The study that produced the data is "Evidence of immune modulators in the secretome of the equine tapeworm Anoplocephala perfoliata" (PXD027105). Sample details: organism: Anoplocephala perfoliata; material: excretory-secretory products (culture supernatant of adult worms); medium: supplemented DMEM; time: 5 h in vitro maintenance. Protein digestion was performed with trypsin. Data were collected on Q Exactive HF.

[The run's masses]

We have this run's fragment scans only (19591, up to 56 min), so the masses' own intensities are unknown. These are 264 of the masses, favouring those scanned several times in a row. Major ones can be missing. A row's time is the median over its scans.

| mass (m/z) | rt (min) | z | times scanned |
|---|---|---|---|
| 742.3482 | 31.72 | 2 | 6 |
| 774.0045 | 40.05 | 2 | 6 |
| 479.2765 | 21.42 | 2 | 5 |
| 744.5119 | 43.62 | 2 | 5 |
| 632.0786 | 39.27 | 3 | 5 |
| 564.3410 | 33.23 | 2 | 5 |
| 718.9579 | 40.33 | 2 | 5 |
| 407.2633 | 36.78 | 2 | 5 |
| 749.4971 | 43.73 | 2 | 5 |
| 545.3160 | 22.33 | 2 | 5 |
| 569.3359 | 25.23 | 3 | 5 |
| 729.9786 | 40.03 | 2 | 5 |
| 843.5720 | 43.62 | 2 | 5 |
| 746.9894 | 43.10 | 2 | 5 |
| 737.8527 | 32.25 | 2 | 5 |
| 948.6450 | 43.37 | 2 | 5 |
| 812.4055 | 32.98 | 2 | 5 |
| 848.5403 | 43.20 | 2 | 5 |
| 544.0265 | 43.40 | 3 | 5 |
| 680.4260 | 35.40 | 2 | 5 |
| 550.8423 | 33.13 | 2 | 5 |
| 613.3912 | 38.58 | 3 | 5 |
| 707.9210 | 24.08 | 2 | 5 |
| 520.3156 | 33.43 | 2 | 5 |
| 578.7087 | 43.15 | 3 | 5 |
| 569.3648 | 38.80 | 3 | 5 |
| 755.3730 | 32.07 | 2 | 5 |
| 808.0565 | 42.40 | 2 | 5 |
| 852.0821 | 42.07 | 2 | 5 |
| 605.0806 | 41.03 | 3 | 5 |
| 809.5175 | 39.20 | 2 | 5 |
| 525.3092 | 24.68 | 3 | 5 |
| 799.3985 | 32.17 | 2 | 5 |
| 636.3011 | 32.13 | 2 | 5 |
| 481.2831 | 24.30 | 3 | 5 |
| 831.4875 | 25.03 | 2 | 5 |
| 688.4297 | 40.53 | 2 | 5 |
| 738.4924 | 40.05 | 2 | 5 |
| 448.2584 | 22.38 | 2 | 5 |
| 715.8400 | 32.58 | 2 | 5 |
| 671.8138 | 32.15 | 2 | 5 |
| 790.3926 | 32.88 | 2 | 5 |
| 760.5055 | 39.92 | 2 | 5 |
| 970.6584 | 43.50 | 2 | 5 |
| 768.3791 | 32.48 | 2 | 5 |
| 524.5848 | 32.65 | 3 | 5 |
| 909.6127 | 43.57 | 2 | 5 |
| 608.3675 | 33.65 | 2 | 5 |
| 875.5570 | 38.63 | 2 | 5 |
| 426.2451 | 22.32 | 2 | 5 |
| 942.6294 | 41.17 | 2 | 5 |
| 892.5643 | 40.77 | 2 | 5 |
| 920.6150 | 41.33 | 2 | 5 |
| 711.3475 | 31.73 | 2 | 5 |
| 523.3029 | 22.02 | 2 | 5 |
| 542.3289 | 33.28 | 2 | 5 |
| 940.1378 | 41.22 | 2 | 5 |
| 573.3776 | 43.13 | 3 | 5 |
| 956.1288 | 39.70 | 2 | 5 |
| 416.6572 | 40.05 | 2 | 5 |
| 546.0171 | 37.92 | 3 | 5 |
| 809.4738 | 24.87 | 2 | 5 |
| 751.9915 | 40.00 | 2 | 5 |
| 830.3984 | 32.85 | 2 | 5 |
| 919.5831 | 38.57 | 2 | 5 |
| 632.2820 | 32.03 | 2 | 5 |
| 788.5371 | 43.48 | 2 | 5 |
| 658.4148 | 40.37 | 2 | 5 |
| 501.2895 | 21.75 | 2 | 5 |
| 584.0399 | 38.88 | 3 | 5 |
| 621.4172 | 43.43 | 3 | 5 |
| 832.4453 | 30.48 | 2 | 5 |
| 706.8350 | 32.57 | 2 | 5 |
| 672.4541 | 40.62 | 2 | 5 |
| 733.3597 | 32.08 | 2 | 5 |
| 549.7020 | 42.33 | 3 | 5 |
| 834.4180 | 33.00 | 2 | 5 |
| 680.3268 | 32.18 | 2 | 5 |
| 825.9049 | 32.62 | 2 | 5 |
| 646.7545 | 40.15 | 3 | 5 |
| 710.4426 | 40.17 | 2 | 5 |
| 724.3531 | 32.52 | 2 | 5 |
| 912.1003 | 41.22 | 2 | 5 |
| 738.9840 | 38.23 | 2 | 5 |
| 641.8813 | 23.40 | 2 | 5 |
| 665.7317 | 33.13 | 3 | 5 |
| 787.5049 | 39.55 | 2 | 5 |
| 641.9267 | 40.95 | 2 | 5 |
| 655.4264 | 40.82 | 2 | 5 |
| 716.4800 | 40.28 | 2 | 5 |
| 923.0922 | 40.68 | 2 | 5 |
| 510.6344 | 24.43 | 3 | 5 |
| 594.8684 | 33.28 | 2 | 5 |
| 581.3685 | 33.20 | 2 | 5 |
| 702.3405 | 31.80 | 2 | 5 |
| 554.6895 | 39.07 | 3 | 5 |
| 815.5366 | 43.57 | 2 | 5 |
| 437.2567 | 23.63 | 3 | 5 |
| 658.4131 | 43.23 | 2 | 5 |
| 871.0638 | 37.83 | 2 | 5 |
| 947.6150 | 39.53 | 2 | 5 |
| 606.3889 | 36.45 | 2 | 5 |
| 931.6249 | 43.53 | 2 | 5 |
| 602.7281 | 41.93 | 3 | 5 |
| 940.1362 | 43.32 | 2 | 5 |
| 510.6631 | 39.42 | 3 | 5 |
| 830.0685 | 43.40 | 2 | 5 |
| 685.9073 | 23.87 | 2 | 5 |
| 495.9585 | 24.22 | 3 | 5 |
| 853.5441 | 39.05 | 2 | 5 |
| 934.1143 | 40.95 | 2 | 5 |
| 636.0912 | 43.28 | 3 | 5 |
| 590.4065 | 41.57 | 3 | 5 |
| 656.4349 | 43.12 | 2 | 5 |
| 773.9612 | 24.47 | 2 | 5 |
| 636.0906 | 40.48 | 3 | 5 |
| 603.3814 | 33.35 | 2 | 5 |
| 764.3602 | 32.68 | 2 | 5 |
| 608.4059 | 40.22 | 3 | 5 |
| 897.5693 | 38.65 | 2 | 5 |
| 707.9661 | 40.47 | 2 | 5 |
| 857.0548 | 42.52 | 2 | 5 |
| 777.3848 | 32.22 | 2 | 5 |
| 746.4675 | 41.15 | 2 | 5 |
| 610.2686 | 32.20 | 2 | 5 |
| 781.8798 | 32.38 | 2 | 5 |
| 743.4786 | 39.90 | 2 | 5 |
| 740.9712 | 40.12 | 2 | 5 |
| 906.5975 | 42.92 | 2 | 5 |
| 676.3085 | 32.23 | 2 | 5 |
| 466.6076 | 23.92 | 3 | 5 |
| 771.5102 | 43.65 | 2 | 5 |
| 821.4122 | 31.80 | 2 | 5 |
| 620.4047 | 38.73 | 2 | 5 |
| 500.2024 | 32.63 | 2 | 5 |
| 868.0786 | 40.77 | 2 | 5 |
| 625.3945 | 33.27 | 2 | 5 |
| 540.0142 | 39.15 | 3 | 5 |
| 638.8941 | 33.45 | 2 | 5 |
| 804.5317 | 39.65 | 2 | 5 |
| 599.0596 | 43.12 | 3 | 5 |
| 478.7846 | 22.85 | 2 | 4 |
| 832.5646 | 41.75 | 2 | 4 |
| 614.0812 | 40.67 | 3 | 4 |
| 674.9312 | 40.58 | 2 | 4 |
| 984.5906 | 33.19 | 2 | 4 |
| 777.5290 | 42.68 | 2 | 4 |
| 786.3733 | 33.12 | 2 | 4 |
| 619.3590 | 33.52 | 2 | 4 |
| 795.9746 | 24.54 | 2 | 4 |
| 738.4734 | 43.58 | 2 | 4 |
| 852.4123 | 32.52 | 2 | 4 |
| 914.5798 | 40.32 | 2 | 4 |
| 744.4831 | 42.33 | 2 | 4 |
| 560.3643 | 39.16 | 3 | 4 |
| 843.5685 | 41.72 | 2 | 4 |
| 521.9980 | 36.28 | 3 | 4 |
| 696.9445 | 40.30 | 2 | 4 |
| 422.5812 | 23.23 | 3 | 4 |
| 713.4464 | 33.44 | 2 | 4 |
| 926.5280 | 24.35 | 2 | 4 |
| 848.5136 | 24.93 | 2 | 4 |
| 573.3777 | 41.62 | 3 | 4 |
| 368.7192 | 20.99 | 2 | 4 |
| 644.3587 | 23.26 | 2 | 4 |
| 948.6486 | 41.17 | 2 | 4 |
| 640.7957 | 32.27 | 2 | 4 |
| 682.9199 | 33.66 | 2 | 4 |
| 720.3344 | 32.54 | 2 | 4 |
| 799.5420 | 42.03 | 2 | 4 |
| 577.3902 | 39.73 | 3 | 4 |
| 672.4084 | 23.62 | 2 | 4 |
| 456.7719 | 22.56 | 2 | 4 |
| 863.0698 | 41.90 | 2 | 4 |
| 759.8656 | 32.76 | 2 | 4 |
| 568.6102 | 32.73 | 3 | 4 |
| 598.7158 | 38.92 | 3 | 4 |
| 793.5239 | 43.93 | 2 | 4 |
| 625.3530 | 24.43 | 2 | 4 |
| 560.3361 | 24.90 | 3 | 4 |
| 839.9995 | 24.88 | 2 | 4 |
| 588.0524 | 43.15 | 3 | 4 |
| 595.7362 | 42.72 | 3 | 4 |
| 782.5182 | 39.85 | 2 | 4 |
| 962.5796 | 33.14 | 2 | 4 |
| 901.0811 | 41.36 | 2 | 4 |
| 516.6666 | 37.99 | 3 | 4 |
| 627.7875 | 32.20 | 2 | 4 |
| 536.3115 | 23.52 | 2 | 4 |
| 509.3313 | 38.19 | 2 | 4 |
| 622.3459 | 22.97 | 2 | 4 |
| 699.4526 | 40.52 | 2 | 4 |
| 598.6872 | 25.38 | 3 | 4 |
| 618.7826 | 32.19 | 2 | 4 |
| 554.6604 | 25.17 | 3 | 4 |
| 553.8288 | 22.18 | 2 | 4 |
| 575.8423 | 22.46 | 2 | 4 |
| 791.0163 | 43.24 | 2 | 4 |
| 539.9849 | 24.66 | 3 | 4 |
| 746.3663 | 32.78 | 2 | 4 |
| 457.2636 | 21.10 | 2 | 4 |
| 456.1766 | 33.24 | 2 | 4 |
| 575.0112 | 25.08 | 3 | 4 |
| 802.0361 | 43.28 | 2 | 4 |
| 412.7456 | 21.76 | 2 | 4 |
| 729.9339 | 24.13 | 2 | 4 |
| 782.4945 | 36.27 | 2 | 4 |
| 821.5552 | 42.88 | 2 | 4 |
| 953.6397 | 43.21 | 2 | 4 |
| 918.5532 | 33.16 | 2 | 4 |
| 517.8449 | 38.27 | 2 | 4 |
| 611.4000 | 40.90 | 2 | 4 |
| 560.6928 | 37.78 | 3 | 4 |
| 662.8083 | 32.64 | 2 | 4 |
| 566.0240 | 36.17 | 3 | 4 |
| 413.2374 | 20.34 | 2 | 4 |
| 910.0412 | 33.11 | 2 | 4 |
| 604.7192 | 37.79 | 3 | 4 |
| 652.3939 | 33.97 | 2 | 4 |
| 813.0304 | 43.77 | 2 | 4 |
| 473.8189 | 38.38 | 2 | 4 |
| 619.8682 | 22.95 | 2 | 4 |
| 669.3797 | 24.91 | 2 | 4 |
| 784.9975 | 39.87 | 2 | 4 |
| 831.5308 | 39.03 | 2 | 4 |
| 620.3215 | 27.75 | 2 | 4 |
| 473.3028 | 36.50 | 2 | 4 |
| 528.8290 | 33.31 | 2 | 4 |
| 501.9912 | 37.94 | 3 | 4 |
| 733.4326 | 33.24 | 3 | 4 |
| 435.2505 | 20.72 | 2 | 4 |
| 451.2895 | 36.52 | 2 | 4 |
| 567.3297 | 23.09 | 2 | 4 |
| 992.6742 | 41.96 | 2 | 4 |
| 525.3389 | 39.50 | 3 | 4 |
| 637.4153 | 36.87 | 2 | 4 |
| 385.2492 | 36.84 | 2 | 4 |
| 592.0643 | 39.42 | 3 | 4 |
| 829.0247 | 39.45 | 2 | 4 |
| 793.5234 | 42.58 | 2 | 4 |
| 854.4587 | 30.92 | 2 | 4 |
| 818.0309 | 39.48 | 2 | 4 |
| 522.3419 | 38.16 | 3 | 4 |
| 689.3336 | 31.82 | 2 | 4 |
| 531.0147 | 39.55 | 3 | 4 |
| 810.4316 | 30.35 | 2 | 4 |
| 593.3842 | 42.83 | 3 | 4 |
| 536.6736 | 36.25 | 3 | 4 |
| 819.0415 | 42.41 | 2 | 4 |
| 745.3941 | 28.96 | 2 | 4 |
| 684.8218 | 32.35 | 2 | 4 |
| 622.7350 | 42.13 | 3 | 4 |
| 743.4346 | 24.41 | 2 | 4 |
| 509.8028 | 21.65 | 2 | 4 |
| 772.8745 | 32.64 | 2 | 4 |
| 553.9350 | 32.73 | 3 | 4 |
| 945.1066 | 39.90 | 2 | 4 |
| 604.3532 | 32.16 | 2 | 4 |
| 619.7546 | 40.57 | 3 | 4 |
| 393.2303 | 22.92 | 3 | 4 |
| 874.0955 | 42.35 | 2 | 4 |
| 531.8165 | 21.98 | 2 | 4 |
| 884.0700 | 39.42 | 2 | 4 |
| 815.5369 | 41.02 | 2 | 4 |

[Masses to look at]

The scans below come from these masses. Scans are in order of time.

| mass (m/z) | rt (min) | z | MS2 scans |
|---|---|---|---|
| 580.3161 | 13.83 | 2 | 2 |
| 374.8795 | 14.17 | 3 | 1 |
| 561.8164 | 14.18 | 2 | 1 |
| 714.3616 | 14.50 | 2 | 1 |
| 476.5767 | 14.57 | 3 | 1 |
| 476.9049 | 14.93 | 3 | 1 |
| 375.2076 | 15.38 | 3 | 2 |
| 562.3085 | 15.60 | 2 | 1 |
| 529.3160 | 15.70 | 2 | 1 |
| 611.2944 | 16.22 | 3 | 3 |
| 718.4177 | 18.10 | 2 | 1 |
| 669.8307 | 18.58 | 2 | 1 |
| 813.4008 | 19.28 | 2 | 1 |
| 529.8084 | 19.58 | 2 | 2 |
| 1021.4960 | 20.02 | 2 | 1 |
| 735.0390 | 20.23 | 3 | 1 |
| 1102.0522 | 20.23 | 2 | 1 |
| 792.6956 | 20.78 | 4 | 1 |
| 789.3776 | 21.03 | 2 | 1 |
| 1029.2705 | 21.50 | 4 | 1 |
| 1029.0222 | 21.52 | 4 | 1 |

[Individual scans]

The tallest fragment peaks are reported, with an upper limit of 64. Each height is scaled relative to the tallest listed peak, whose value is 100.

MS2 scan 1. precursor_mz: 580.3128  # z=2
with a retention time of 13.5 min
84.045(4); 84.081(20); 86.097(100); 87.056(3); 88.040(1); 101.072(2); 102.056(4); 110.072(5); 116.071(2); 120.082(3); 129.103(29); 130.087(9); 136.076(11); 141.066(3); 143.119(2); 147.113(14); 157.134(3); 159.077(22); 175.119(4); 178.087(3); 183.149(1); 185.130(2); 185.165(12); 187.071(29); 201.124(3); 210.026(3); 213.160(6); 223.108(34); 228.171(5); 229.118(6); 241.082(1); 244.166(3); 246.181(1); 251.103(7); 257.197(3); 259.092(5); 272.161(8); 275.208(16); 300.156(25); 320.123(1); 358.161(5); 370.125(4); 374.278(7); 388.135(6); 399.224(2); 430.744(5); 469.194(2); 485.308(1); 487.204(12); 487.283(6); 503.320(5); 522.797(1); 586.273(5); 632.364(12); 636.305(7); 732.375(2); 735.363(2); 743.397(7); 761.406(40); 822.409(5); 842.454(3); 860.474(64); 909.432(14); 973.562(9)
Proposed sequence: DAIVEEEVKK, probability 0.99
Annotation: 86.097 = imm(L/I) | 860.474 = y7 | 761.406 = y6 | 129.103 = y1-18 | 187.071 = b2 | 300.156 = b3 | 159.077 = a2 | 84.081 = imm(K-17) | 275.208 = y2 | 147.113 = y1 | 185.165 = int IV-28 | 487.204 = int VEEE | 632.364 = y5 | 973.562 = y8 | 130.087 = y1-17 | 272.161 = a3 | 374.278 = y3 | 743.397 = y6-18 | 213.160 = int IV | 229.118 = int VE | 388.135 = int EEE | 487.283 = y8^2+ | 358.161 = int VEE | 503.320 = y4 | 430.744 = y7^2+ | 259.092 = int EE | 228.171 = int VK | 84.045 = imm(E-18) | 102.056 = imm(E) | 370.125 = int EEE-18 | 257.197 = y2-18 | 157.134 = int AI-28 | 201.124 = int VE-28 | 185.130 = int AI | 399.224 = b4 | 522.797 = y9^2+ | 88.040 = a1 | 241.082 = int EE-18 | 485.308 = y4-18

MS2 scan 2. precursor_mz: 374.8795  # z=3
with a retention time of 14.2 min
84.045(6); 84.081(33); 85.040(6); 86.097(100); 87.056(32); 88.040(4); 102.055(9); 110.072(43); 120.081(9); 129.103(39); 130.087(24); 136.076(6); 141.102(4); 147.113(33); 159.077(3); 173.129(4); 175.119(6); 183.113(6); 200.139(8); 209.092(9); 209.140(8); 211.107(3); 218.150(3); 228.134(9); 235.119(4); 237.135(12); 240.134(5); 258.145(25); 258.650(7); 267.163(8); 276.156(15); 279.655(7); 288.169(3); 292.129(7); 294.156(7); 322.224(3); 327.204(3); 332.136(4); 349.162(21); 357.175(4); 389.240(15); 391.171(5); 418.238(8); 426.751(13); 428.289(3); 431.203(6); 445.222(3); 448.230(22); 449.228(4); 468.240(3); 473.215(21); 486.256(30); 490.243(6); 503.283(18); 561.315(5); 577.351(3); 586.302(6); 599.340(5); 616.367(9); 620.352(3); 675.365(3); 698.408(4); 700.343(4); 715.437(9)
Proposed sequence: NGVHVINLEK, probability 0.99
Annotation: 86.097 = imm(L/I) | 110.072 = imm(H) | 129.103 = y1-18 | 84.081 = imm(K-17) | 147.113 = y1 | 87.056 = a1 | 486.256 = y4-17 | 258.145 = y2-18 | 130.087 = y1-17 | 503.283 = y4 | 389.240 = y3 | 276.156 = y2 | 426.751 = y7^2+ | 237.135 = int VH | 228.134 = int IN | 715.437 = y6 | 102.055 = imm(E) | 616.367 = y5 | 209.140 = int VH-28 | 418.238 = y7-17^2+ | 200.139 = int IN-28 | 294.156 = int GVH | 84.045 = imm(E-18) | 490.243 = b5-17 | 391.171 = b4-17 | 599.340 = y5-17 | 357.175 = int NLE | 698.408 = y6-17 | 620.352 = b6 | 327.204 = int VIN

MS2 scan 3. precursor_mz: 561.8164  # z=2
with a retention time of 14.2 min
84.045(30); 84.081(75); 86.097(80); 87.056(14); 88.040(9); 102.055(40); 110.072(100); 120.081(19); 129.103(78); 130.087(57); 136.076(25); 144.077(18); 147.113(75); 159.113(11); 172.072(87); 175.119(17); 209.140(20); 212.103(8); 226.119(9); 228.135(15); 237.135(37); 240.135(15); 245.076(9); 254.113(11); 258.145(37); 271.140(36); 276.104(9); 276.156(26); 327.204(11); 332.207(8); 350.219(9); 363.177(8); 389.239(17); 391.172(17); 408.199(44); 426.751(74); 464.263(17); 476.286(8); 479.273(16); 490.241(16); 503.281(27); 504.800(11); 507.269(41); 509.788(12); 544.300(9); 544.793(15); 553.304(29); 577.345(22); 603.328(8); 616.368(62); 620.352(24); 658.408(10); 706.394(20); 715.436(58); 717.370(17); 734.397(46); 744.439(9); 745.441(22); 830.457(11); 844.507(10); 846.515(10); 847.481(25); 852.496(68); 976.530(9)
Same neutral mass as scan 2, in a different charge state and at about the same time. The peaks in common include that scan's b6, y1, y2, y3, y4, y5, y6 and y7^2+.
Proposed sequence: NGVHVINLEK, probability 0.99
Annotation: 110.072 = imm(H) | 172.072 = b2 | 86.097 = imm(L/I) | 129.103 = y1-18 | 84.081 = imm(K-17) | 147.113 = y1 | 426.751 = y7^2+ | 852.496 = y7 | 616.368 = y5 | 715.436 = y6 | 130.087 = y1-17 | 734.397 = b7 | 408.199 = b4 | 507.269 = b5 | 102.055 = imm(E) | 237.135 = int VH | 258.145 = y2-18 | 271.140 = b3 | 84.045 = imm(E-18) | 553.304 = precursor-17^2+ | 503.281 = y4 | 276.156 = y2 | 847.481 = b8 | 620.352 = b6 | 209.140 = int VH-28 | 144.077 = a2 | 717.370 = b7-17 | 464.263 = int HVIN | 389.239 = y3 | 391.172 = b4-17 | 490.241 = b5-17 | 479.273 = a5 | 228.135 = int IN | 87.056 = a1 | 327.204 = int VIN | 504.800 = y9^2+ | 254.113 = b3-17 | 830.457 = b8-17 | 976.530 = b9 | 350.219 = int HVI | 476.286 = y8^2+ | 603.328 = b6-17

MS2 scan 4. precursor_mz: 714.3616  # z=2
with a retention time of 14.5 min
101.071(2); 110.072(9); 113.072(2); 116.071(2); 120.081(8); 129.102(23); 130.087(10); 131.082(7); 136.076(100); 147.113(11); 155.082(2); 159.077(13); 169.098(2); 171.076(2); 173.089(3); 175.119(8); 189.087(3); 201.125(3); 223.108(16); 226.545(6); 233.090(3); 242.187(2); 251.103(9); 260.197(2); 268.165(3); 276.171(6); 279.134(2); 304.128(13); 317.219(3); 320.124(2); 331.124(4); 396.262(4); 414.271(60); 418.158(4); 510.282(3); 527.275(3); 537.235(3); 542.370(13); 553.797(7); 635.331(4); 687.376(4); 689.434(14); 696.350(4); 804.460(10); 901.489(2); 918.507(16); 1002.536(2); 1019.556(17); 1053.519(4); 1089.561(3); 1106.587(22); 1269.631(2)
Proposed sequence: ASYSTNDFKPGLK, probability 0.99
Annotation: 136.076 = imm(Y) | 414.271 = y4 | 129.102 = y1-18 | 1106.587 = y10 | 1019.556 = y9 | 918.507 = y8 | 223.108 = int SY-28 | 689.434 = y6 | 304.128 = b3-18 | 542.370 = y5 | 159.077 = b2 | 147.113 = y1 | 130.087 = y1-17 | 804.460 = y7 | 251.103 = int SY | 120.081 = imm(F) | 131.082 = a2 | 553.797 = y10^2+ | 276.171 = int FK | 396.262 = y4-18 | 635.331 = y11^2+ | 331.124 = int TND | 418.158 = int STND | 317.219 = y3 | 233.090 = int SY-18 | 510.282 = y9^2+ | 268.165 = int PGL | 1089.561 = y10-17 | 189.087 = int ST | 171.076 = int ST-18 | 155.082 = int PG | 242.187 = y2-18 | 1002.536 = y9-17 | 901.489 = y8-17 | 260.197 = y2

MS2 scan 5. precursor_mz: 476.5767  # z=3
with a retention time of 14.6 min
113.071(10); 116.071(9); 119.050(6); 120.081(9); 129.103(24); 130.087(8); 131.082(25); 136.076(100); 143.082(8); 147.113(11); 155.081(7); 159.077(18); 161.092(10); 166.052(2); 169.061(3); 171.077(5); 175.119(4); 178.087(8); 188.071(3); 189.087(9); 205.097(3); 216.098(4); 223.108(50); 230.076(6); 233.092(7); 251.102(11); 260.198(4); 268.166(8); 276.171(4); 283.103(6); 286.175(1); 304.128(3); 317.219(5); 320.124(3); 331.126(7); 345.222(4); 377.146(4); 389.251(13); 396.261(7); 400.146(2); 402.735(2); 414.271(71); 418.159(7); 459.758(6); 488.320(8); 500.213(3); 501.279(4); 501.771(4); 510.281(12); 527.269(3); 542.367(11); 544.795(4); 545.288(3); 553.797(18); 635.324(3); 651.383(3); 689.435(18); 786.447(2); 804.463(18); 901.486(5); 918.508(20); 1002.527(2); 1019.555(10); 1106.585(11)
Same neutral mass as scan 4, in a different charge state and at about the same time. Shared peaks include scan 4's y6, y7, y8, y9, y9^2+, y10, y10^2+ and y11^2+.
Proposed sequence: ASYSTNDFKPGLK, probability 0.99
Annotation: 136.076 = imm(Y) | 414.271 = y4 | 223.108 = int SY-28 | 131.082 = a2 | 129.103 = y1-18 | 918.508 = y8 | 804.463 = y7 | 159.077 = b2 | 553.797 = y10^2+ | 689.435 = y6 | 510.281 = y9^2+ | 251.102 = int SY | 1106.585 = y10 | 542.367 = y5 | 147.113 = y1 | 161.092 = int ST-28 | 1019.555 = y9 | 189.087 = int ST | 120.081 = imm(F) | 130.087 = y1-17 | 268.166 = int PGL | 418.159 = int STND | 396.261 = y4-18 | 233.092 = int SY-18 | 331.126 = int TND | 155.081 = int PG | 459.758 = y8^2+ | 230.076 = int ND | 901.486 = y8-17 | 171.077 = int ST-18 | 317.219 = y3 | 501.279 = y9-18^2+ | 544.795 = y10-18^2+ | 501.771 = y9-17^2+ | 345.222 = y6^2+ | 216.098 = int TN | 260.198 = y2 | 377.146 = int NDF | 276.171 = int FK | 635.324 = y11^2+ | 545.288 = y10-17^2+ | 304.128 = b3-18 | 786.447 = y7-18 | 1002.527 = y9-17 | 402.735 = y7^2+

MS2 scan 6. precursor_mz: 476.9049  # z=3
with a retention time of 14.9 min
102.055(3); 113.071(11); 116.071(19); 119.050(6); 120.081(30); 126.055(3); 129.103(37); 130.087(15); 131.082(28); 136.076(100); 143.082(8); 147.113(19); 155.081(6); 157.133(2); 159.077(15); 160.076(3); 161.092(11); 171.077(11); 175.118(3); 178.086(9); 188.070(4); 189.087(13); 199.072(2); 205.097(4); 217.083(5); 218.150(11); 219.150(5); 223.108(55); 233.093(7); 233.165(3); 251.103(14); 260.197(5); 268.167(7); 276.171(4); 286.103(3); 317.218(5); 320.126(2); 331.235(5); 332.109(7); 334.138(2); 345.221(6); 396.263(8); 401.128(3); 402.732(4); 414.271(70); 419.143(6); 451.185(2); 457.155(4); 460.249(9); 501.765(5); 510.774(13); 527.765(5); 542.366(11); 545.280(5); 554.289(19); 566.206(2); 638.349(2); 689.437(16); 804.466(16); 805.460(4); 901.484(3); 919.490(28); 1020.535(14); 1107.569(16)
Compared with scan 4, this peptide measures about 0.98 Da heavier. The peaks in common include that scan's b2, y1, y2, y3, y4, y5, y6 and y7. Moved by the same mass, divided by the ion's charge: scan 4's y8 to 919.490, y9 to 1020.535, y9^2+ to 510.774, y10 to 1107.569, y10^2+ to 554.289.
Proposed sequence: ASYSTN[Deamidated]DFKPGLK, probability 0.99
Annotation: 136.076 = imm(Y) | 414.271 = y4 | 223.108 = int SY-28 | 129.103 = y1-18 | 120.081 = imm(F) | 131.082 = a2 | 919.490 = y8 | 554.289 = y10^2+ | 147.113 = y1 | 1107.569 = y10 | 689.437 = y6 | 804.466 = y7 | 130.087 = y1-17 | 159.077 = b2 | 251.103 = int SY | 1020.535 = y9 | 510.774 = y9^2+ | 189.087 = int ST | 542.366 = y5 | 171.077 = int ST-18 | 161.092 = int ST-28 | 460.249 = y8^2+ | 396.263 = y4-18 | 233.093 = int SY-18 | 332.109 = int TN[Deamidated]D | 268.167 = int PGL | 155.081 = int PG | 419.143 = int STN[Deamidated]D | 345.221 = y6^2+ | 545.280 = y10-18^2+ | 217.083 = int TN[Deamidated] | 501.765 = y9-18^2+ | 260.197 = y2 | 317.218 = y3 | 276.171 = int FK | 402.732 = y7^2+ | 901.484 = y8-18 | 199.072 = int TN[Deamidated]-18

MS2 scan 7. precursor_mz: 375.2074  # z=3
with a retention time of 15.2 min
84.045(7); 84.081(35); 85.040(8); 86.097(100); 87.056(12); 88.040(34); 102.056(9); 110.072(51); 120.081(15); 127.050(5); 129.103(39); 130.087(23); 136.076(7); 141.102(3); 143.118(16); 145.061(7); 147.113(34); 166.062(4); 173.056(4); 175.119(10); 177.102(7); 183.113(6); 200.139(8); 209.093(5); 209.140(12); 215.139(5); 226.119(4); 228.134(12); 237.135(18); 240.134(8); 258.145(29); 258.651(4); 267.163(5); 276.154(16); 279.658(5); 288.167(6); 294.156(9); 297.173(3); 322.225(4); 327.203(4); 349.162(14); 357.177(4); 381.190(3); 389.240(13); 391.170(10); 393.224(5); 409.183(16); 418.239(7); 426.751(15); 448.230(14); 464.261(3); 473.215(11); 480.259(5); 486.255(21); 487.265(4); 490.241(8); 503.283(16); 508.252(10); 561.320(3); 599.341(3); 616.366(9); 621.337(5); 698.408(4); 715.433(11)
Against scan 3, this peptide measures about 0.98 Da heavier. Recurring here: that scan's y1, y2, y3, y4, y5, y6 and y7^2+. Shifted by that mass: that scan's b2 to 173.056, b4 to 409.183, b5 to 508.252, b6 to 621.337.
Proposed sequence: N[Deamidated]GVHVINLEK, probability 0.98
Annotation: 86.097 = imm(L/I) | 110.072 = imm(H) | 129.103 = y1-18 | 84.081 = imm(K-17) | 88.040 = a1 | 147.113 = y1 | 258.145 = y2-18 | 130.087 = y1-17 | 486.255 = y4-17 | 237.135 = int VH | 409.183 = b4 | 276.154 = y2 | 503.283 = y4 | 426.751 = y7^2+ | 389.240 = y3 | 87.056 = imm(N) | 209.140 = int VH-28 | 228.134 = int IN | 715.433 = y6 | 508.252 = b5 | 391.170 = b4-18 | 102.056 = imm(E) | 616.366 = y5 | 294.156 = int GVH | 490.241 = b5-18 | 200.139 = int IN-28 | 84.045 = imm(E-18) | 145.061 = a2 | 418.239 = y7-17^2+ | 621.337 = b6 | 480.259 = a5 | 393.224 = int GVHV | 327.203 = int VIN | 357.177 = int NLE | 698.408 = y6-17 | 173.056 = b2 | 381.190 = a4 | 599.341 = y5-17 | 464.261 = int HVIN

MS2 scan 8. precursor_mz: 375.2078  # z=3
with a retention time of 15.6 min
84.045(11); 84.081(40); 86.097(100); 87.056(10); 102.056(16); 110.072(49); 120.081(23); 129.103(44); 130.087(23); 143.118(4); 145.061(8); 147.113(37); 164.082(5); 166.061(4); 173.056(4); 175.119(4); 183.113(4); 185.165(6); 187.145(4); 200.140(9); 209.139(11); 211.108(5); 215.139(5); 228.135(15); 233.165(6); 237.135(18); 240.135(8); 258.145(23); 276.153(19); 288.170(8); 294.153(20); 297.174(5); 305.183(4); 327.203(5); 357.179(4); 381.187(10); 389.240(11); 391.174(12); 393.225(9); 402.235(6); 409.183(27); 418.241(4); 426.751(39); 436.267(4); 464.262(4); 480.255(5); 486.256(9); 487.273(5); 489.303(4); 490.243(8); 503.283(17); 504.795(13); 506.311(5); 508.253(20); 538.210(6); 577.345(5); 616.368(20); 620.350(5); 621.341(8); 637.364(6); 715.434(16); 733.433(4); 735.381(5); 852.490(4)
The same precursor as scan 7 and at about the same time. Shared peaks include scan 7's b6, y1, y2, y3, y4, y5, y6 and y7^2+.
Proposed sequence: N[Deamidated]GVHVINLEK, probability 0.99
Annotation: 86.097 = imm(L/I) | 110.072 = imm(H) | 129.103 = y1-18 | 84.081 = imm(K-17) | 426.751 = y7^2+ | 147.113 = y1 | 409.183 = b4 | 130.087 = y1-17 | 258.145 = y2-18 | 616.368 = y5 | 508.253 = b5 | 276.153 = y2 | 237.135 = int VH | 503.283 = y4 | 715.434 = y6 | 102.056 = imm(E) | 228.135 = int IN | 504.795 = y9^2+ | 391.174 = b4-18 | 209.139 = int VH-28 | 389.240 = y3 | 84.045 = imm(E-18) | 381.187 = a4 | 87.056 = imm(N) | 393.225 = int GVHV | 486.256 = y4-17 | 200.140 = int IN-28 | 145.061 = a2 | 490.243 = b5-18 | 621.341 = b6 | 327.203 = int VIN | 735.381 = b7 | 480.255 = b9-18^2+ | 464.262 = int HVIN | 418.241 = y7-17^2+ | 852.490 = y7 | 173.056 = b2 | 357.179 = int NLE

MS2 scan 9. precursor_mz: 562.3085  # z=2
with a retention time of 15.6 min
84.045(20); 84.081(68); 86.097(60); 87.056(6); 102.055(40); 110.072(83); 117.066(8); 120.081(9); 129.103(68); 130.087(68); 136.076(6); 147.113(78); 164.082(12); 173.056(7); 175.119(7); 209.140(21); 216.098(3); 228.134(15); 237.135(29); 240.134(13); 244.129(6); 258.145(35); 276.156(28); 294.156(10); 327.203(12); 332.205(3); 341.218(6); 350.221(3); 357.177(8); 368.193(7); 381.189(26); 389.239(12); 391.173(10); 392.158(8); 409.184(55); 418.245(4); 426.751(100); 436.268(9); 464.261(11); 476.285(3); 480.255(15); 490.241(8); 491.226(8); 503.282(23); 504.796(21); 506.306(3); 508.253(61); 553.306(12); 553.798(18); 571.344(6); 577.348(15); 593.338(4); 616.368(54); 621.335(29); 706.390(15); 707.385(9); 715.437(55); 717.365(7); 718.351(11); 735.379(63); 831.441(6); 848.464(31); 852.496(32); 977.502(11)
The same neutral mass as scan 8, at another charge and at about the same time. The peaks in common include scan 8's y2, y3, y4, y5, y6, y7, y7^2+ and y9^2+.
Proposed sequence: N[Deamidated]GVHVINLEK, probability 0.99
Annotation: 426.751 = y7^2+ | 110.072 = imm(H) | 147.113 = y1 | 84.081 = imm(K-17) | 129.103 = y1-18 | 130.087 = y1-17 | 735.379 = b7 | 508.253 = b5 | 86.097 = imm(L/I) | 715.437 = y6 | 409.184 = b4 | 616.368 = y5 | 102.055 = imm(E) | 258.145 = y2-18 | 852.496 = y7 | 848.464 = b8 | 237.135 = int VH | 621.335 = b6 | 276.156 = y2 | 381.189 = a4 | 503.282 = y4 | 504.796 = y9^2+ | 209.140 = int VH-28 | 84.045 = imm(E-18) | 553.798 = precursor-17^2+ | 480.255 = b9-18^2+ | 228.134 = int IN | 327.203 = int VIN | 389.239 = y3 | 553.306 = precursor-18^2+ | 718.351 = b7-17 | 977.502 = b9 | 464.261 = int HVIN | 294.156 = int GVH | 391.173 = b4-18 | 707.385 = a7 | 490.241 = b5-18 | 491.226 = b5-17 | 357.177 = int NLE | 392.158 = b4-17 | 368.193 = b7^2+ | 173.056 = b2 | 717.365 = b7-18 | 831.441 = b8-17 | 341.218 = int INL | 244.129 = a3 | 87.056 = imm(N) | 593.338 = a6 | 350.221 = int HVI | 476.285 = y8^2+

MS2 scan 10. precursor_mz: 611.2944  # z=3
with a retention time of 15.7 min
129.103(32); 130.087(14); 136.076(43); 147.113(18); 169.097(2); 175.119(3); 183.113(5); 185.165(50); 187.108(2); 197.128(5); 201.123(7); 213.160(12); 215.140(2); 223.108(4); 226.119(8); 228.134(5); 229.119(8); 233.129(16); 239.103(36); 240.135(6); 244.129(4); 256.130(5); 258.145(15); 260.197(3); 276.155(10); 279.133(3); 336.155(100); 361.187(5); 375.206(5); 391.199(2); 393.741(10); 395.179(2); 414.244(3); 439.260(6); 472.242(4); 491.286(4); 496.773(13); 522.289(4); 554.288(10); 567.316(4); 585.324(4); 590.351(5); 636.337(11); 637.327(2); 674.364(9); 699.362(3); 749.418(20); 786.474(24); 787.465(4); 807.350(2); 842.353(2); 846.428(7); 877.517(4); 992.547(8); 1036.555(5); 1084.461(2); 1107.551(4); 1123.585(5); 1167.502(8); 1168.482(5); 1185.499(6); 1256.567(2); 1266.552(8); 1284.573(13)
Proposed sequence: no confident match

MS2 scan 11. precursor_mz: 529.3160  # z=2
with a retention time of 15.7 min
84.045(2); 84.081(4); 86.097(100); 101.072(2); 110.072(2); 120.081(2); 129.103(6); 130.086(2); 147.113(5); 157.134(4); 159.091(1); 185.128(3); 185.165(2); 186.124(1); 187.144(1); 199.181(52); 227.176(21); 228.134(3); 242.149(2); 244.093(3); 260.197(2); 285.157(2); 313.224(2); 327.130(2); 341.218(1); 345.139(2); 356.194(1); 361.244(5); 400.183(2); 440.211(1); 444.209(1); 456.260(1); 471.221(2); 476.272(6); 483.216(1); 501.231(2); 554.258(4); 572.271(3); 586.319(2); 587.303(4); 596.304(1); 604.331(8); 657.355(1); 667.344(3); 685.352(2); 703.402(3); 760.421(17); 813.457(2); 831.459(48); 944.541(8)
Proposed sequence: ILAGVQDTIK, probability 0.99
Annotation: 86.097 = imm(L/I) | 199.181 = a2 | 831.459 = y8 | 227.176 = b2 | 760.421 = y7 | 604.331 = y5 | 944.541 = y9 | 129.103 = y1-18 | 476.272 = y4 | 361.244 = y3 | 147.113 = y1 | 84.081 = imm(K-17) | 157.134 = int LA-28 | 587.303 = y5-17 | 228.134 = int VQ | 703.402 = y6 | 244.093 = int QD | 185.128 = int LA | 327.130 = int QDT-18 | 130.086 = y1-17 | 101.072 = imm(Q) | 84.045 = imm(Q-17) | 586.319 = y5-18 | 400.183 = int GVQD | 345.139 = int QDT | 242.149 = int LAG | 260.197 = y2 | 285.157 = int GVQ | 356.194 = int AGVQ | 341.218 = int LAGV | 444.209 = int VQDT

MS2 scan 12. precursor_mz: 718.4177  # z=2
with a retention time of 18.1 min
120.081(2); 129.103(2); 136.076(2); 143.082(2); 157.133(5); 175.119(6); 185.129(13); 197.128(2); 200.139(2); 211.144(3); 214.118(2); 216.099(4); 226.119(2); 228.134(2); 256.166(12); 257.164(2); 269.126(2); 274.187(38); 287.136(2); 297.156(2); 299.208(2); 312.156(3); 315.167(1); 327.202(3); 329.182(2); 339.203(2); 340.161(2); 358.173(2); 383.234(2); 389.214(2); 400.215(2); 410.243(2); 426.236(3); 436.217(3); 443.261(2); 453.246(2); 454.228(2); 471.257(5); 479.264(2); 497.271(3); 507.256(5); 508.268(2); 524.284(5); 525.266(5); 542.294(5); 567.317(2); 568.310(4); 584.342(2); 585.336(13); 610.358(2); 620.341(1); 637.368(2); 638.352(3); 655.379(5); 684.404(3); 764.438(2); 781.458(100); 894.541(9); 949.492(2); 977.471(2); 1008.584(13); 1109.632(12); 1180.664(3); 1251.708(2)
Proposed sequence: LAAATNIPVPVDVR, probability 0.99
Annotation: 781.458 = y7 | 274.187 = y2 | 585.336 = y5 | 1008.584 = y9 | 185.129 = b2 | 256.166 = b3 | 1109.632 = y10 | 894.541 = y8 | 175.119 = y1 | 525.266 = b6-17 | 542.294 = b6 | 655.379 = b7 | 471.257 = y4-17 | 157.133 = a2 | 524.284 = b6-18 | 216.099 = int TN | 568.310 = y5-17 | 1180.664 = y11 | 638.352 = b7-17 | 211.144 = int IP | 312.156 = int PVD | 426.236 = int TNIP | 684.404 = y6 | 327.202 = b4 | 228.134 = int NI | 287.136 = int ATN | 143.082 = int AA | 299.208 = a4 | 329.182 = int TNI | 358.173 = int AATN | 410.243 = b5-18 | 1251.708 = y12 | 637.368 = b7-18 | 764.438 = y7-17 | 214.118 = int AAA | 200.139 = int NI-28 | 389.214 = y3 | 269.126 = int ATN-18 | 197.128 = int PV | 257.164 = y2-17 | 315.167 = int AAAT

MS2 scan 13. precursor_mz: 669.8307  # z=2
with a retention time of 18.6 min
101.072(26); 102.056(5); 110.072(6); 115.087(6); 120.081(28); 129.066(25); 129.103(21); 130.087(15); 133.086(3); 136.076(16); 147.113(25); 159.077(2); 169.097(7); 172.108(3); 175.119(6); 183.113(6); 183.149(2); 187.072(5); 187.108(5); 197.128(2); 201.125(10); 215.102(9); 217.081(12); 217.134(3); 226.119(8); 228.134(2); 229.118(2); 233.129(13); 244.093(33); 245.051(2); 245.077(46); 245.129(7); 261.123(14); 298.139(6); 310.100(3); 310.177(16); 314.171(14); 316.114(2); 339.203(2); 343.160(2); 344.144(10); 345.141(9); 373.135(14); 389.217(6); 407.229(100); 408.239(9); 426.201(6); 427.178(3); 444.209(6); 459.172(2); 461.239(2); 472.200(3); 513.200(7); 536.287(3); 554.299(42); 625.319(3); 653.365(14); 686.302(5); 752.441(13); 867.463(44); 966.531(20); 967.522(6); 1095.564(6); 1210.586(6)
Proposed sequence: GADEVDVVFPYK, probability 0.99
Annotation: 407.229 = y3 | 245.077 = int DE | 867.463 = y7 | 554.299 = y4 | 244.093 = b3 | 120.081 = imm(F) | 101.072 = a2 | 129.066 = b2 | 147.113 = y1 | 129.103 = y1-18 | 966.531 = y8 | 310.177 = y2 | 136.076 = imm(Y) | 130.087 = y1-17 | 653.365 = y5 | 373.135 = b4 | 314.171 = int VDV | 261.123 = int PY | 233.129 = int PY-28 | 752.441 = y6 | 217.081 = int DE-28 | 344.144 = int DEV | 201.125 = int EV-28 | 345.141 = a4 | 215.102 = int VD | 245.129 = int FP | 444.209 = a5 | 1095.564 = y9 | 389.217 = y3-18 | 1210.586 = y10 | 102.056 = imm(E) | 187.072 = int AD | 187.108 = int VD-28 | 686.302 = b7 | 536.287 = y4-18 | 217.134 = int FP-28 | 472.200 = b5 | 316.114 = int ADE | 461.239 = int DVVF | 229.118 = int EV | 159.077 = int AD-28 | 459.172 = int DEVD

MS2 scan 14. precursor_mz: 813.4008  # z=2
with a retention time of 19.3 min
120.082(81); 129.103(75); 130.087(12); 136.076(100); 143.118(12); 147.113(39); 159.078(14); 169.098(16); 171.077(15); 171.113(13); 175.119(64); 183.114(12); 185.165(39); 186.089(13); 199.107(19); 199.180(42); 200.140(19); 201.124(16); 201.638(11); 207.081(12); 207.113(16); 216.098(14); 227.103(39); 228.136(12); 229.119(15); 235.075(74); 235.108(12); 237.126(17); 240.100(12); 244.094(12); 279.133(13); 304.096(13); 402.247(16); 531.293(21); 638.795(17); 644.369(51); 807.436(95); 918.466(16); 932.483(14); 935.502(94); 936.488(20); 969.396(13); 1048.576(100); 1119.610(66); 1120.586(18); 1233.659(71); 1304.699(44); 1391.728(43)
Proposed sequence: M[Oxidation]SSANALQYIENIR, probability 0.99
Annotation: 1048.576 = y8 | 136.076 = imm(Y) | 807.436 = y6 | 935.502 = y7 | 235.075 = b2 | 1233.659 = y10 | 1119.610 = y9 | 175.119 = y1 | 644.369 = y5 | 1304.699 = y11 | 1391.728 = y12 | 531.293 = y4 | 200.140 = int NI-28 | 918.466 = y7-17 | 402.247 = y3 | 171.077 = b2-64 | 159.078 = int SA | 216.098 = int EN-28 | 304.096 = b3-18 | 186.089 = int AN | 207.081 = a2 | 228.136 = int NI | 244.094 = int EN

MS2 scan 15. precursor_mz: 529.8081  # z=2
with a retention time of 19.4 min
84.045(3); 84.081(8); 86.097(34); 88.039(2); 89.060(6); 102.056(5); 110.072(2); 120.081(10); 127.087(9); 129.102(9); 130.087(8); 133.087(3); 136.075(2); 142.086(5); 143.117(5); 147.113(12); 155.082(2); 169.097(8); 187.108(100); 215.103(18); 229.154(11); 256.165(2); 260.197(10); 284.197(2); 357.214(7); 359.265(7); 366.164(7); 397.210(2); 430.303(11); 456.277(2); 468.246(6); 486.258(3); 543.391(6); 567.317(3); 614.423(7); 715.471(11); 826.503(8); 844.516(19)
Proposed sequence: DVETALAVLK, probability 0.99
Annotation: 187.108 = a2 | 86.097 = imm(L/I) | 844.516 = y8 | 215.103 = b2 | 147.113 = y1 | 430.303 = y4 | 715.471 = y7 | 260.197 = y2 | 129.102 = y1-18 | 84.081 = imm(K-17) | 130.087 = y1-17 | 826.503 = y8-18 | 359.265 = y3 | 614.423 = y6 | 357.214 = int TALA | 543.391 = y5 | 102.056 = imm(E) | 84.045 = imm(E-18) | 284.197 = int LAV | 256.165 = int ALA | 88.039 = a1

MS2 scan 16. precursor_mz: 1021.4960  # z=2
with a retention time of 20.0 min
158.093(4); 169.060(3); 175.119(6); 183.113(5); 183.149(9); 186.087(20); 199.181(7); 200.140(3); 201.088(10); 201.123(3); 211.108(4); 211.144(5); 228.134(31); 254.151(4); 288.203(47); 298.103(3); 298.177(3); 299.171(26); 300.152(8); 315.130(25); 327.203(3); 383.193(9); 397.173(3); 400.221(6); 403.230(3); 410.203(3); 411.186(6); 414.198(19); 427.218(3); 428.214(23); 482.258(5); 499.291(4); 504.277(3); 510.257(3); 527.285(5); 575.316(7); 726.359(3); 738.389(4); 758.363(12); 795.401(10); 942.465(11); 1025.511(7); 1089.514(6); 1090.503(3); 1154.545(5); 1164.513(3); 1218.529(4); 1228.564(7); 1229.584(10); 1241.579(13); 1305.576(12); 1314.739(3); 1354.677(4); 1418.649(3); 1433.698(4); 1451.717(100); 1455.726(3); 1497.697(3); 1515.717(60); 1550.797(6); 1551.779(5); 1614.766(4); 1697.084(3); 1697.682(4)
Proposed sequence: INAEVPLSEM[Oxidation]FGYATDLR, probability 0.99
Annotation: 1451.717 = y13-64 | 1515.717 = y13 | 288.203 = y2 | 228.134 = b2 | 299.171 = b3 | 315.130 = int NAE | 428.214 = b4 | 186.087 = int NA | 414.198 = int NAEV | 1241.579 = y11-64 | 1305.576 = y11 | 758.363 = y13^2+ | 942.465 = y8 | 1229.584 = b11-18 | 795.401 = y7 | 201.088 = int AE | 183.149 = int PL-28 | 1025.511 = y9-64 | 575.316 = y5 | 400.221 = a4 | 175.119 = y1 | 1089.514 = y9 | 411.186 = b4-17 | 211.144 = int PL | 1154.545 = y10-64 | 527.285 = b5 | 183.113 = int LS-18 | 499.291 = a5 | 211.108 = b2-17 | 1614.766 = y14 | 158.093 = y1-17 | 403.230 = y3 | 201.123 = int LS | 726.359 = y13-64^2+ | 1418.649 = y12 | 1497.697 = y13-18 | 510.257 = b5-17 | 504.277 = y4 | 427.218 = int PLSE | 200.140 = a2 | 298.177 = int PLS | 410.203 = b4-18

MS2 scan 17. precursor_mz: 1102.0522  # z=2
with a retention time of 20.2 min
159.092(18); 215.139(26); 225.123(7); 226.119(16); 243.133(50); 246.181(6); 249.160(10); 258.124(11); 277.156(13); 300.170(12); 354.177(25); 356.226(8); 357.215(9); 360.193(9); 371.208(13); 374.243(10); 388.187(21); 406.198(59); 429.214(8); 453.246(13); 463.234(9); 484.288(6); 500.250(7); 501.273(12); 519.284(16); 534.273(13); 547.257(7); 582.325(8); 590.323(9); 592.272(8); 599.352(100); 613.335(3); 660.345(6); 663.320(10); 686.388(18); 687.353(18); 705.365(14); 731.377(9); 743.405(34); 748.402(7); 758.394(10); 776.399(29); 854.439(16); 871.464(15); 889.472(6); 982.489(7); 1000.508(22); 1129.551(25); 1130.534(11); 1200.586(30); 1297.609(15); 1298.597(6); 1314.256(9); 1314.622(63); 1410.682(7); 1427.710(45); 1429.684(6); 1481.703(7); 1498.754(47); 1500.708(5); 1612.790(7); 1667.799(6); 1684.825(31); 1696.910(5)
Proposed sequence: ELYLWAINAEEQGSPQQVK, probability 0.99
Annotation: 599.352 = y5 | 1314.622 = y12 | 406.198 = b3 | 243.133 = b2 | 1498.754 = y14 | 1427.710 = y13 | 743.405 = y7 | 1684.825 = y15 | 1200.586 = y11 | 776.399 = b6 | 215.139 = a2 | 354.177 = int PQQ | 1129.551 = y10 | 1000.508 = y9 | 388.187 = b3-18 | 159.092 = imm(W) | 686.388 = y6 | 687.353 = b5-18 | 519.284 = b4 | 226.119 = int PQ | 854.439 = y8-17 | 1297.609 = y12-17 | 871.464 = y8 | 705.365 = b5 | 371.208 = int LWA | 277.156 = int LY | 453.246 = int PQQV | 534.273 = int YLWA | 300.170 = int LW | 501.273 = b4-18 | 258.124 = int WA | 374.243 = y3 | 758.394 = b6-18 | 249.160 = int LY-28 | 357.215 = y3-17 | 463.234 = int YLW | 582.325 = y5-17 | 748.402 = a6 | 1481.703 = y14-17 | 982.489 = y9-18 | 225.123 = b2-18 | 1410.682 = y13-17 | 889.472 = b7 | 484.288 = y4-18 | 246.181 = y2 | 1667.799 = y15-17 | 1500.708 = b13-17

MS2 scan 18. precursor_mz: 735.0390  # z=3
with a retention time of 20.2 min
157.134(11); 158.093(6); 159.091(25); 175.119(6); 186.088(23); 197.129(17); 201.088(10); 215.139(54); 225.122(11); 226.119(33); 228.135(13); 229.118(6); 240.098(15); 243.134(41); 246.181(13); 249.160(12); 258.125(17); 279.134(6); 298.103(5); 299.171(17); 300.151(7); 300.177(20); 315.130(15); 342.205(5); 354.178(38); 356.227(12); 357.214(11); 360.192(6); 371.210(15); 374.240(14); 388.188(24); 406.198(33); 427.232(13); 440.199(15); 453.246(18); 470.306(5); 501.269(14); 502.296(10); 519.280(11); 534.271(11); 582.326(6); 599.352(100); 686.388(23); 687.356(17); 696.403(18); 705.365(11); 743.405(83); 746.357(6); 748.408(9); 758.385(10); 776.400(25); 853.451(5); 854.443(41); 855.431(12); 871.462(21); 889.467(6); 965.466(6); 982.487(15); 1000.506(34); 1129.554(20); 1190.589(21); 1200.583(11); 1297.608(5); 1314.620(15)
Same neutral mass as scan 17, at another charge and at about the same time. Recurring here: that scan's y5, y6, y7, y8, y9, y10, y11 and y12.
Proposed sequence: ELYLWAINAEEQGSPQQVK, probability 0.99
Annotation: 599.352 = y5 | 743.405 = y7 | 215.139 = a2 | 243.134 = b2 | 854.443 = y8-17 | 354.178 = int PQQ | 1000.506 = y9 | 226.119 = int PQ | 406.198 = b3 | 159.091 = imm(W) | 776.400 = b6 | 388.188 = b3-18 | 686.388 = y6 | 186.088 = int NA | 871.462 = y8 | 300.177 = y5^2+ | 1129.554 = y10 | 453.246 = int PQQV | 258.125 = int WA | 687.356 = b5-18 | 299.171 = int AIN | 982.487 = y9-18 | 315.130 = int NAE | 1314.620 = y12 | 371.210 = int LWA | 501.269 = b4-18 | 374.240 = y3 | 228.135 = int IN | 427.232 = y8-18^2+ | 246.181 = y2 | 356.227 = y3-18 | 1200.583 = y11 | 534.271 = int YLWA | 705.365 = b5 | 225.122 = b2-18 | 519.280 = b4 | 357.214 = y3-17 | 201.088 = int AE | 502.296 = y4 | 758.385 = b6-18 | 158.093 = int NA-28 | 582.326 = y5-17 | 889.467 = b7 | 1297.608 = y12-17 | 853.451 = y8-18

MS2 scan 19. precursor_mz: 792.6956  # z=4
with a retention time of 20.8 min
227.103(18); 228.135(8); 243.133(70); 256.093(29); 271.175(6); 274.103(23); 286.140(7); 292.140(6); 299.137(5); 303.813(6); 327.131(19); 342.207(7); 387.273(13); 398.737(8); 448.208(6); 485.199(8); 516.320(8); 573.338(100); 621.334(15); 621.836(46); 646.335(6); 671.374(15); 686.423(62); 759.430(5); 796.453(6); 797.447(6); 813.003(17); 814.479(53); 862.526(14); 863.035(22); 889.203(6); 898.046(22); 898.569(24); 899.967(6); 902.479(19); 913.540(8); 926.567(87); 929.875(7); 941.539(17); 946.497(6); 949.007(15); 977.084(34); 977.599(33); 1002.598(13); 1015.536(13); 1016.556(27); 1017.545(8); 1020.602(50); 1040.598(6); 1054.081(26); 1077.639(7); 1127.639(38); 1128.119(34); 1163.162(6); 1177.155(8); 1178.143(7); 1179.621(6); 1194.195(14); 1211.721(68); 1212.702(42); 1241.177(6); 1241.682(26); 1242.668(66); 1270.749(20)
Proposed sequence: GDTAGTGGKPATLSTGAVVRVPLFVQIGEVIR picked at isotope +1, probability 0.99
Annotation: 573.338 = y5 | 926.567 = y17^2+ | 1211.721 = y23^2+ | 686.423 = y6 | 814.479 = y7 | 1020.602 = y19^2+ | 977.084 = y18^2+ | 256.093 = b3-18 | 1241.682 = b26^2+ M+1 | 1054.081 = b23^2+ | 274.103 = b3 | 863.035 = y15^2+ M+1 | 898.046 = y16^2+ | 1270.749 = y11 | 327.131 = b4-18 | 813.003 = y14^2+ | 941.539 = y28^3+ | 949.007 = b21^2+ | 862.526 = y15^2+ | 387.273 = y3 | 913.540 = y8 | 398.737 = y7-18^2+ | 1177.155 = b25^2+ | 485.199 = b6-18 | 228.135 = int VQ | 516.320 = y4 | 286.140 = int GEV | 1241.177 = b26^2+ | 796.453 = y7-18 | 797.447 = y7-17 | 271.175 = y2-17 | 448.208 = b11-18^2+

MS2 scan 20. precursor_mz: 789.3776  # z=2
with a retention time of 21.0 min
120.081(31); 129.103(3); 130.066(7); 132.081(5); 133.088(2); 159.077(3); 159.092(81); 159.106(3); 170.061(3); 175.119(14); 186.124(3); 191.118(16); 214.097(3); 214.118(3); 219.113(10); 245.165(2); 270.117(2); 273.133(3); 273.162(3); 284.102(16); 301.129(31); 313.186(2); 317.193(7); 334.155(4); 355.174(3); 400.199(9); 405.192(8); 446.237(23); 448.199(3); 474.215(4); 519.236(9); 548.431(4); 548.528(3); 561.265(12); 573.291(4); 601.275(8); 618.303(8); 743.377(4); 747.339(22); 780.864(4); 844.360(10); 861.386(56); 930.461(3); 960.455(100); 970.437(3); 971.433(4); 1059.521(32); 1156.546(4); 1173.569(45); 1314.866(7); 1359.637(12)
Proposed sequence: AFWNVVNWDEAAR, probability 0.99
Annotation: 960.455 = y8 | 159.092 = imm(W) | 861.386 = y7 | 1173.569 = y10 | 1059.521 = y9 | 120.081 = imm(F) | 301.129 = int WN | 446.237 = y4 | 747.339 = y6 | 191.118 = a2 | 175.119 = y1 | 1359.637 = y11 | 561.265 = y5 | 219.113 = b2 | 844.360 = y7-17 | 519.236 = b4 | 400.199 = int WNV | 601.275 = b5-17 | 405.192 = b3 | 618.303 = b5 | 317.193 = y3 | 1156.546 = y10-17 | 334.155 = int FW | 780.864 = precursor-17^2+ | 186.124 = int NV-28 | 273.133 = int WN-28 | 214.118 = int NV | 448.199 = int FWN | 313.186 = int NVV

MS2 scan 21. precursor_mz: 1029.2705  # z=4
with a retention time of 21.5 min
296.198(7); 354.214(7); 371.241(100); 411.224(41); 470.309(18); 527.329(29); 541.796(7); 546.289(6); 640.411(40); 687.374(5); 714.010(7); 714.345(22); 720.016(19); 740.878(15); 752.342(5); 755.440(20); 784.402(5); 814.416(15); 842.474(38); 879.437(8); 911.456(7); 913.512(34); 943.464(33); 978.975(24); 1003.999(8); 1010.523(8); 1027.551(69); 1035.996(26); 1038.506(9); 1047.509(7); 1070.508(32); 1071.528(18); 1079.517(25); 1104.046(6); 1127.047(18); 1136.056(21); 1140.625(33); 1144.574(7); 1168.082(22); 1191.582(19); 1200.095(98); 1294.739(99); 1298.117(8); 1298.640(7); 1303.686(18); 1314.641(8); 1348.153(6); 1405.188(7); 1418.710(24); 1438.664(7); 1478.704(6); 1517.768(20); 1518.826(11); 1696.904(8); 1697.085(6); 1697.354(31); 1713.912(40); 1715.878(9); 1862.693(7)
Proposed sequence: VM[Oxidation]VTSHLGRPTEGVFEEANSLQPVVDYLNASDLGVPVR picked at isotope +2, probability 0.85 or VM[Oxidation]VTSHLGRPTEGVFEEANSLQ[Deamidated]PVVDYLNASDLGVPVR picked at isotope +1, probability 0.10
Annotation (top candidate): 371.241 = y3 | 1200.095 = b22^2+ | 1027.551 = y10 | 411.224 = int PVVD | 640.411 = y6 | 1713.912 = y16 | 842.474 = y8 | 913.512 = y9 | 1140.625 = y11 | 943.464 = b17^2+ | 1070.508 = b20-18^2+ | 527.329 = y5 | 1035.996 = b19^2+ | 1079.517 = b20^2+ | 978.975 = b18^2+ | 1418.710 = y13 | 1136.056 = b21^2+ | 755.440 = y7 | 1517.768 = y14 | 720.016 = b20^3+ | 1191.582 = b22-17^2+ | 1303.686 = y12 | 1127.047 = b21-18^2+ | 470.309 = y4 | 740.878 = b14^2+ | 814.416 = b15^2+ | 1003.999 = y37^4+ | 1696.904 = y16-17 | 1010.523 = y10-17 | 296.198 = int PVV | 354.214 = y3-17 | 1405.188 = b26^2+ | 687.374 = int PVVDYL | 784.402 = b7

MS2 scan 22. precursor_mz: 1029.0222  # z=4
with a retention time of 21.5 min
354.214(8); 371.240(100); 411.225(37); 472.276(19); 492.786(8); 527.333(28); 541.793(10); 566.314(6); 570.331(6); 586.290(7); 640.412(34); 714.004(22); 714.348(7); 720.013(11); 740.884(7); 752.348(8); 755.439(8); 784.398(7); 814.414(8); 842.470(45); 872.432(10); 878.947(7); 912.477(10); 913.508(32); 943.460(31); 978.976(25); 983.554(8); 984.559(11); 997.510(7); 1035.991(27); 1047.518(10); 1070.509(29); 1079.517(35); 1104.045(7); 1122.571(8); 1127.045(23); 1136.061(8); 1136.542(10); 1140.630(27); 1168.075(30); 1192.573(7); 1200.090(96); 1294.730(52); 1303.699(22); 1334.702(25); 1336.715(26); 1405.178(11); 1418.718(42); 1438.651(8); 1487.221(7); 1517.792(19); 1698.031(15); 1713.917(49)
Proposed sequence: VM[Oxidation]VTSHLGRPTEGVFEEANSLQPVVDYLNASDLGVPVR picked at isotope +1, probability 0.95
Annotation: 371.240 = y3 | 1200.090 = b22^2+ | 1713.917 = y16 | 842.470 = y8 | 1418.718 = y13 | 411.225 = int PVVD | 1079.517 = b20^2+ | 640.412 = y6 | 913.508 = y9 | 943.460 = b17^2+ | 1070.509 = b20-18^2+ | 527.333 = y5 | 1035.991 = b19^2+ | 1140.630 = y11 | 978.976 = b18^2+ | 1127.045 = b21-18^2+ | 1303.699 = y12 | 1517.792 = y14 | 720.013 = b20^3+ | 1405.178 = b26^2+ | 912.477 = y17-18^2+ | 354.214 = y3-17 | 814.414 = b15^2+ | 1136.061 = b21^2+ | 755.439 = y7 | 997.510 = b9 | 784.398 = b7 | 740.884 = b14^2+ | 586.290 = b16^3+ | 878.947 = b16^2+

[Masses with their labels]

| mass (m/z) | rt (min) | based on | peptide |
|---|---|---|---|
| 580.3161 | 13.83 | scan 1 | DAIVEEEVKK |
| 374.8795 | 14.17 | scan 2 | NGVHVINLEK |
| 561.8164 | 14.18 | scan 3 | NGVHVINLEK |
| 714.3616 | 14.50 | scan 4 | ASYSTNDFKPGLK |
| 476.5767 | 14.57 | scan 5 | ASYSTNDFKPGLK |
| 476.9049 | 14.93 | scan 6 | ASYSTN[Deamidated]DFKPGLK |
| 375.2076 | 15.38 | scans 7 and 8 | N[Deamidated]GVHVINLEK |
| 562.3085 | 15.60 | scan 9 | N[Deamidated]GVHVINLEK |
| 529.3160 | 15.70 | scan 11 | ILAGVQDTIK |
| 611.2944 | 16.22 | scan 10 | unknown |
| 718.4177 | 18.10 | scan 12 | LAAATNIPVPVDVR |
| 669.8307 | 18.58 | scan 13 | GADEVDVVFPYK |
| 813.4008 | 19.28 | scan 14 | M[Oxidation]SSANALQYIENIR |
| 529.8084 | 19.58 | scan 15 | DVETALAVLK |
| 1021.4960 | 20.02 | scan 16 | INAEVPLSEM[Oxidation]FGYATDLR |
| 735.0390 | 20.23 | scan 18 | ELYLWAINAEEQGSPQQVK |
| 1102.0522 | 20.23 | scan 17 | ELYLWAINAEEQGSPQQVK |
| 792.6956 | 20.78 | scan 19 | GDTAGTGGKPATLSTGAVVRVPLFVQIGEVIR picked at isotope +1 |
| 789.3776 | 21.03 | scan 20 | AFWNVVNWDEAAR |
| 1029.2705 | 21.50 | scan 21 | VM[Oxidation]VTSHLGRPTEGVFEEANSLQPVVDYLNASDLGVPVR picked at isotope +2 |
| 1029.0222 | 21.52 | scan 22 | VM[Oxidation]VTSHLGRPTEGVFEEANSLQPVVDYLNASDLGVPVR picked at isotope +1 |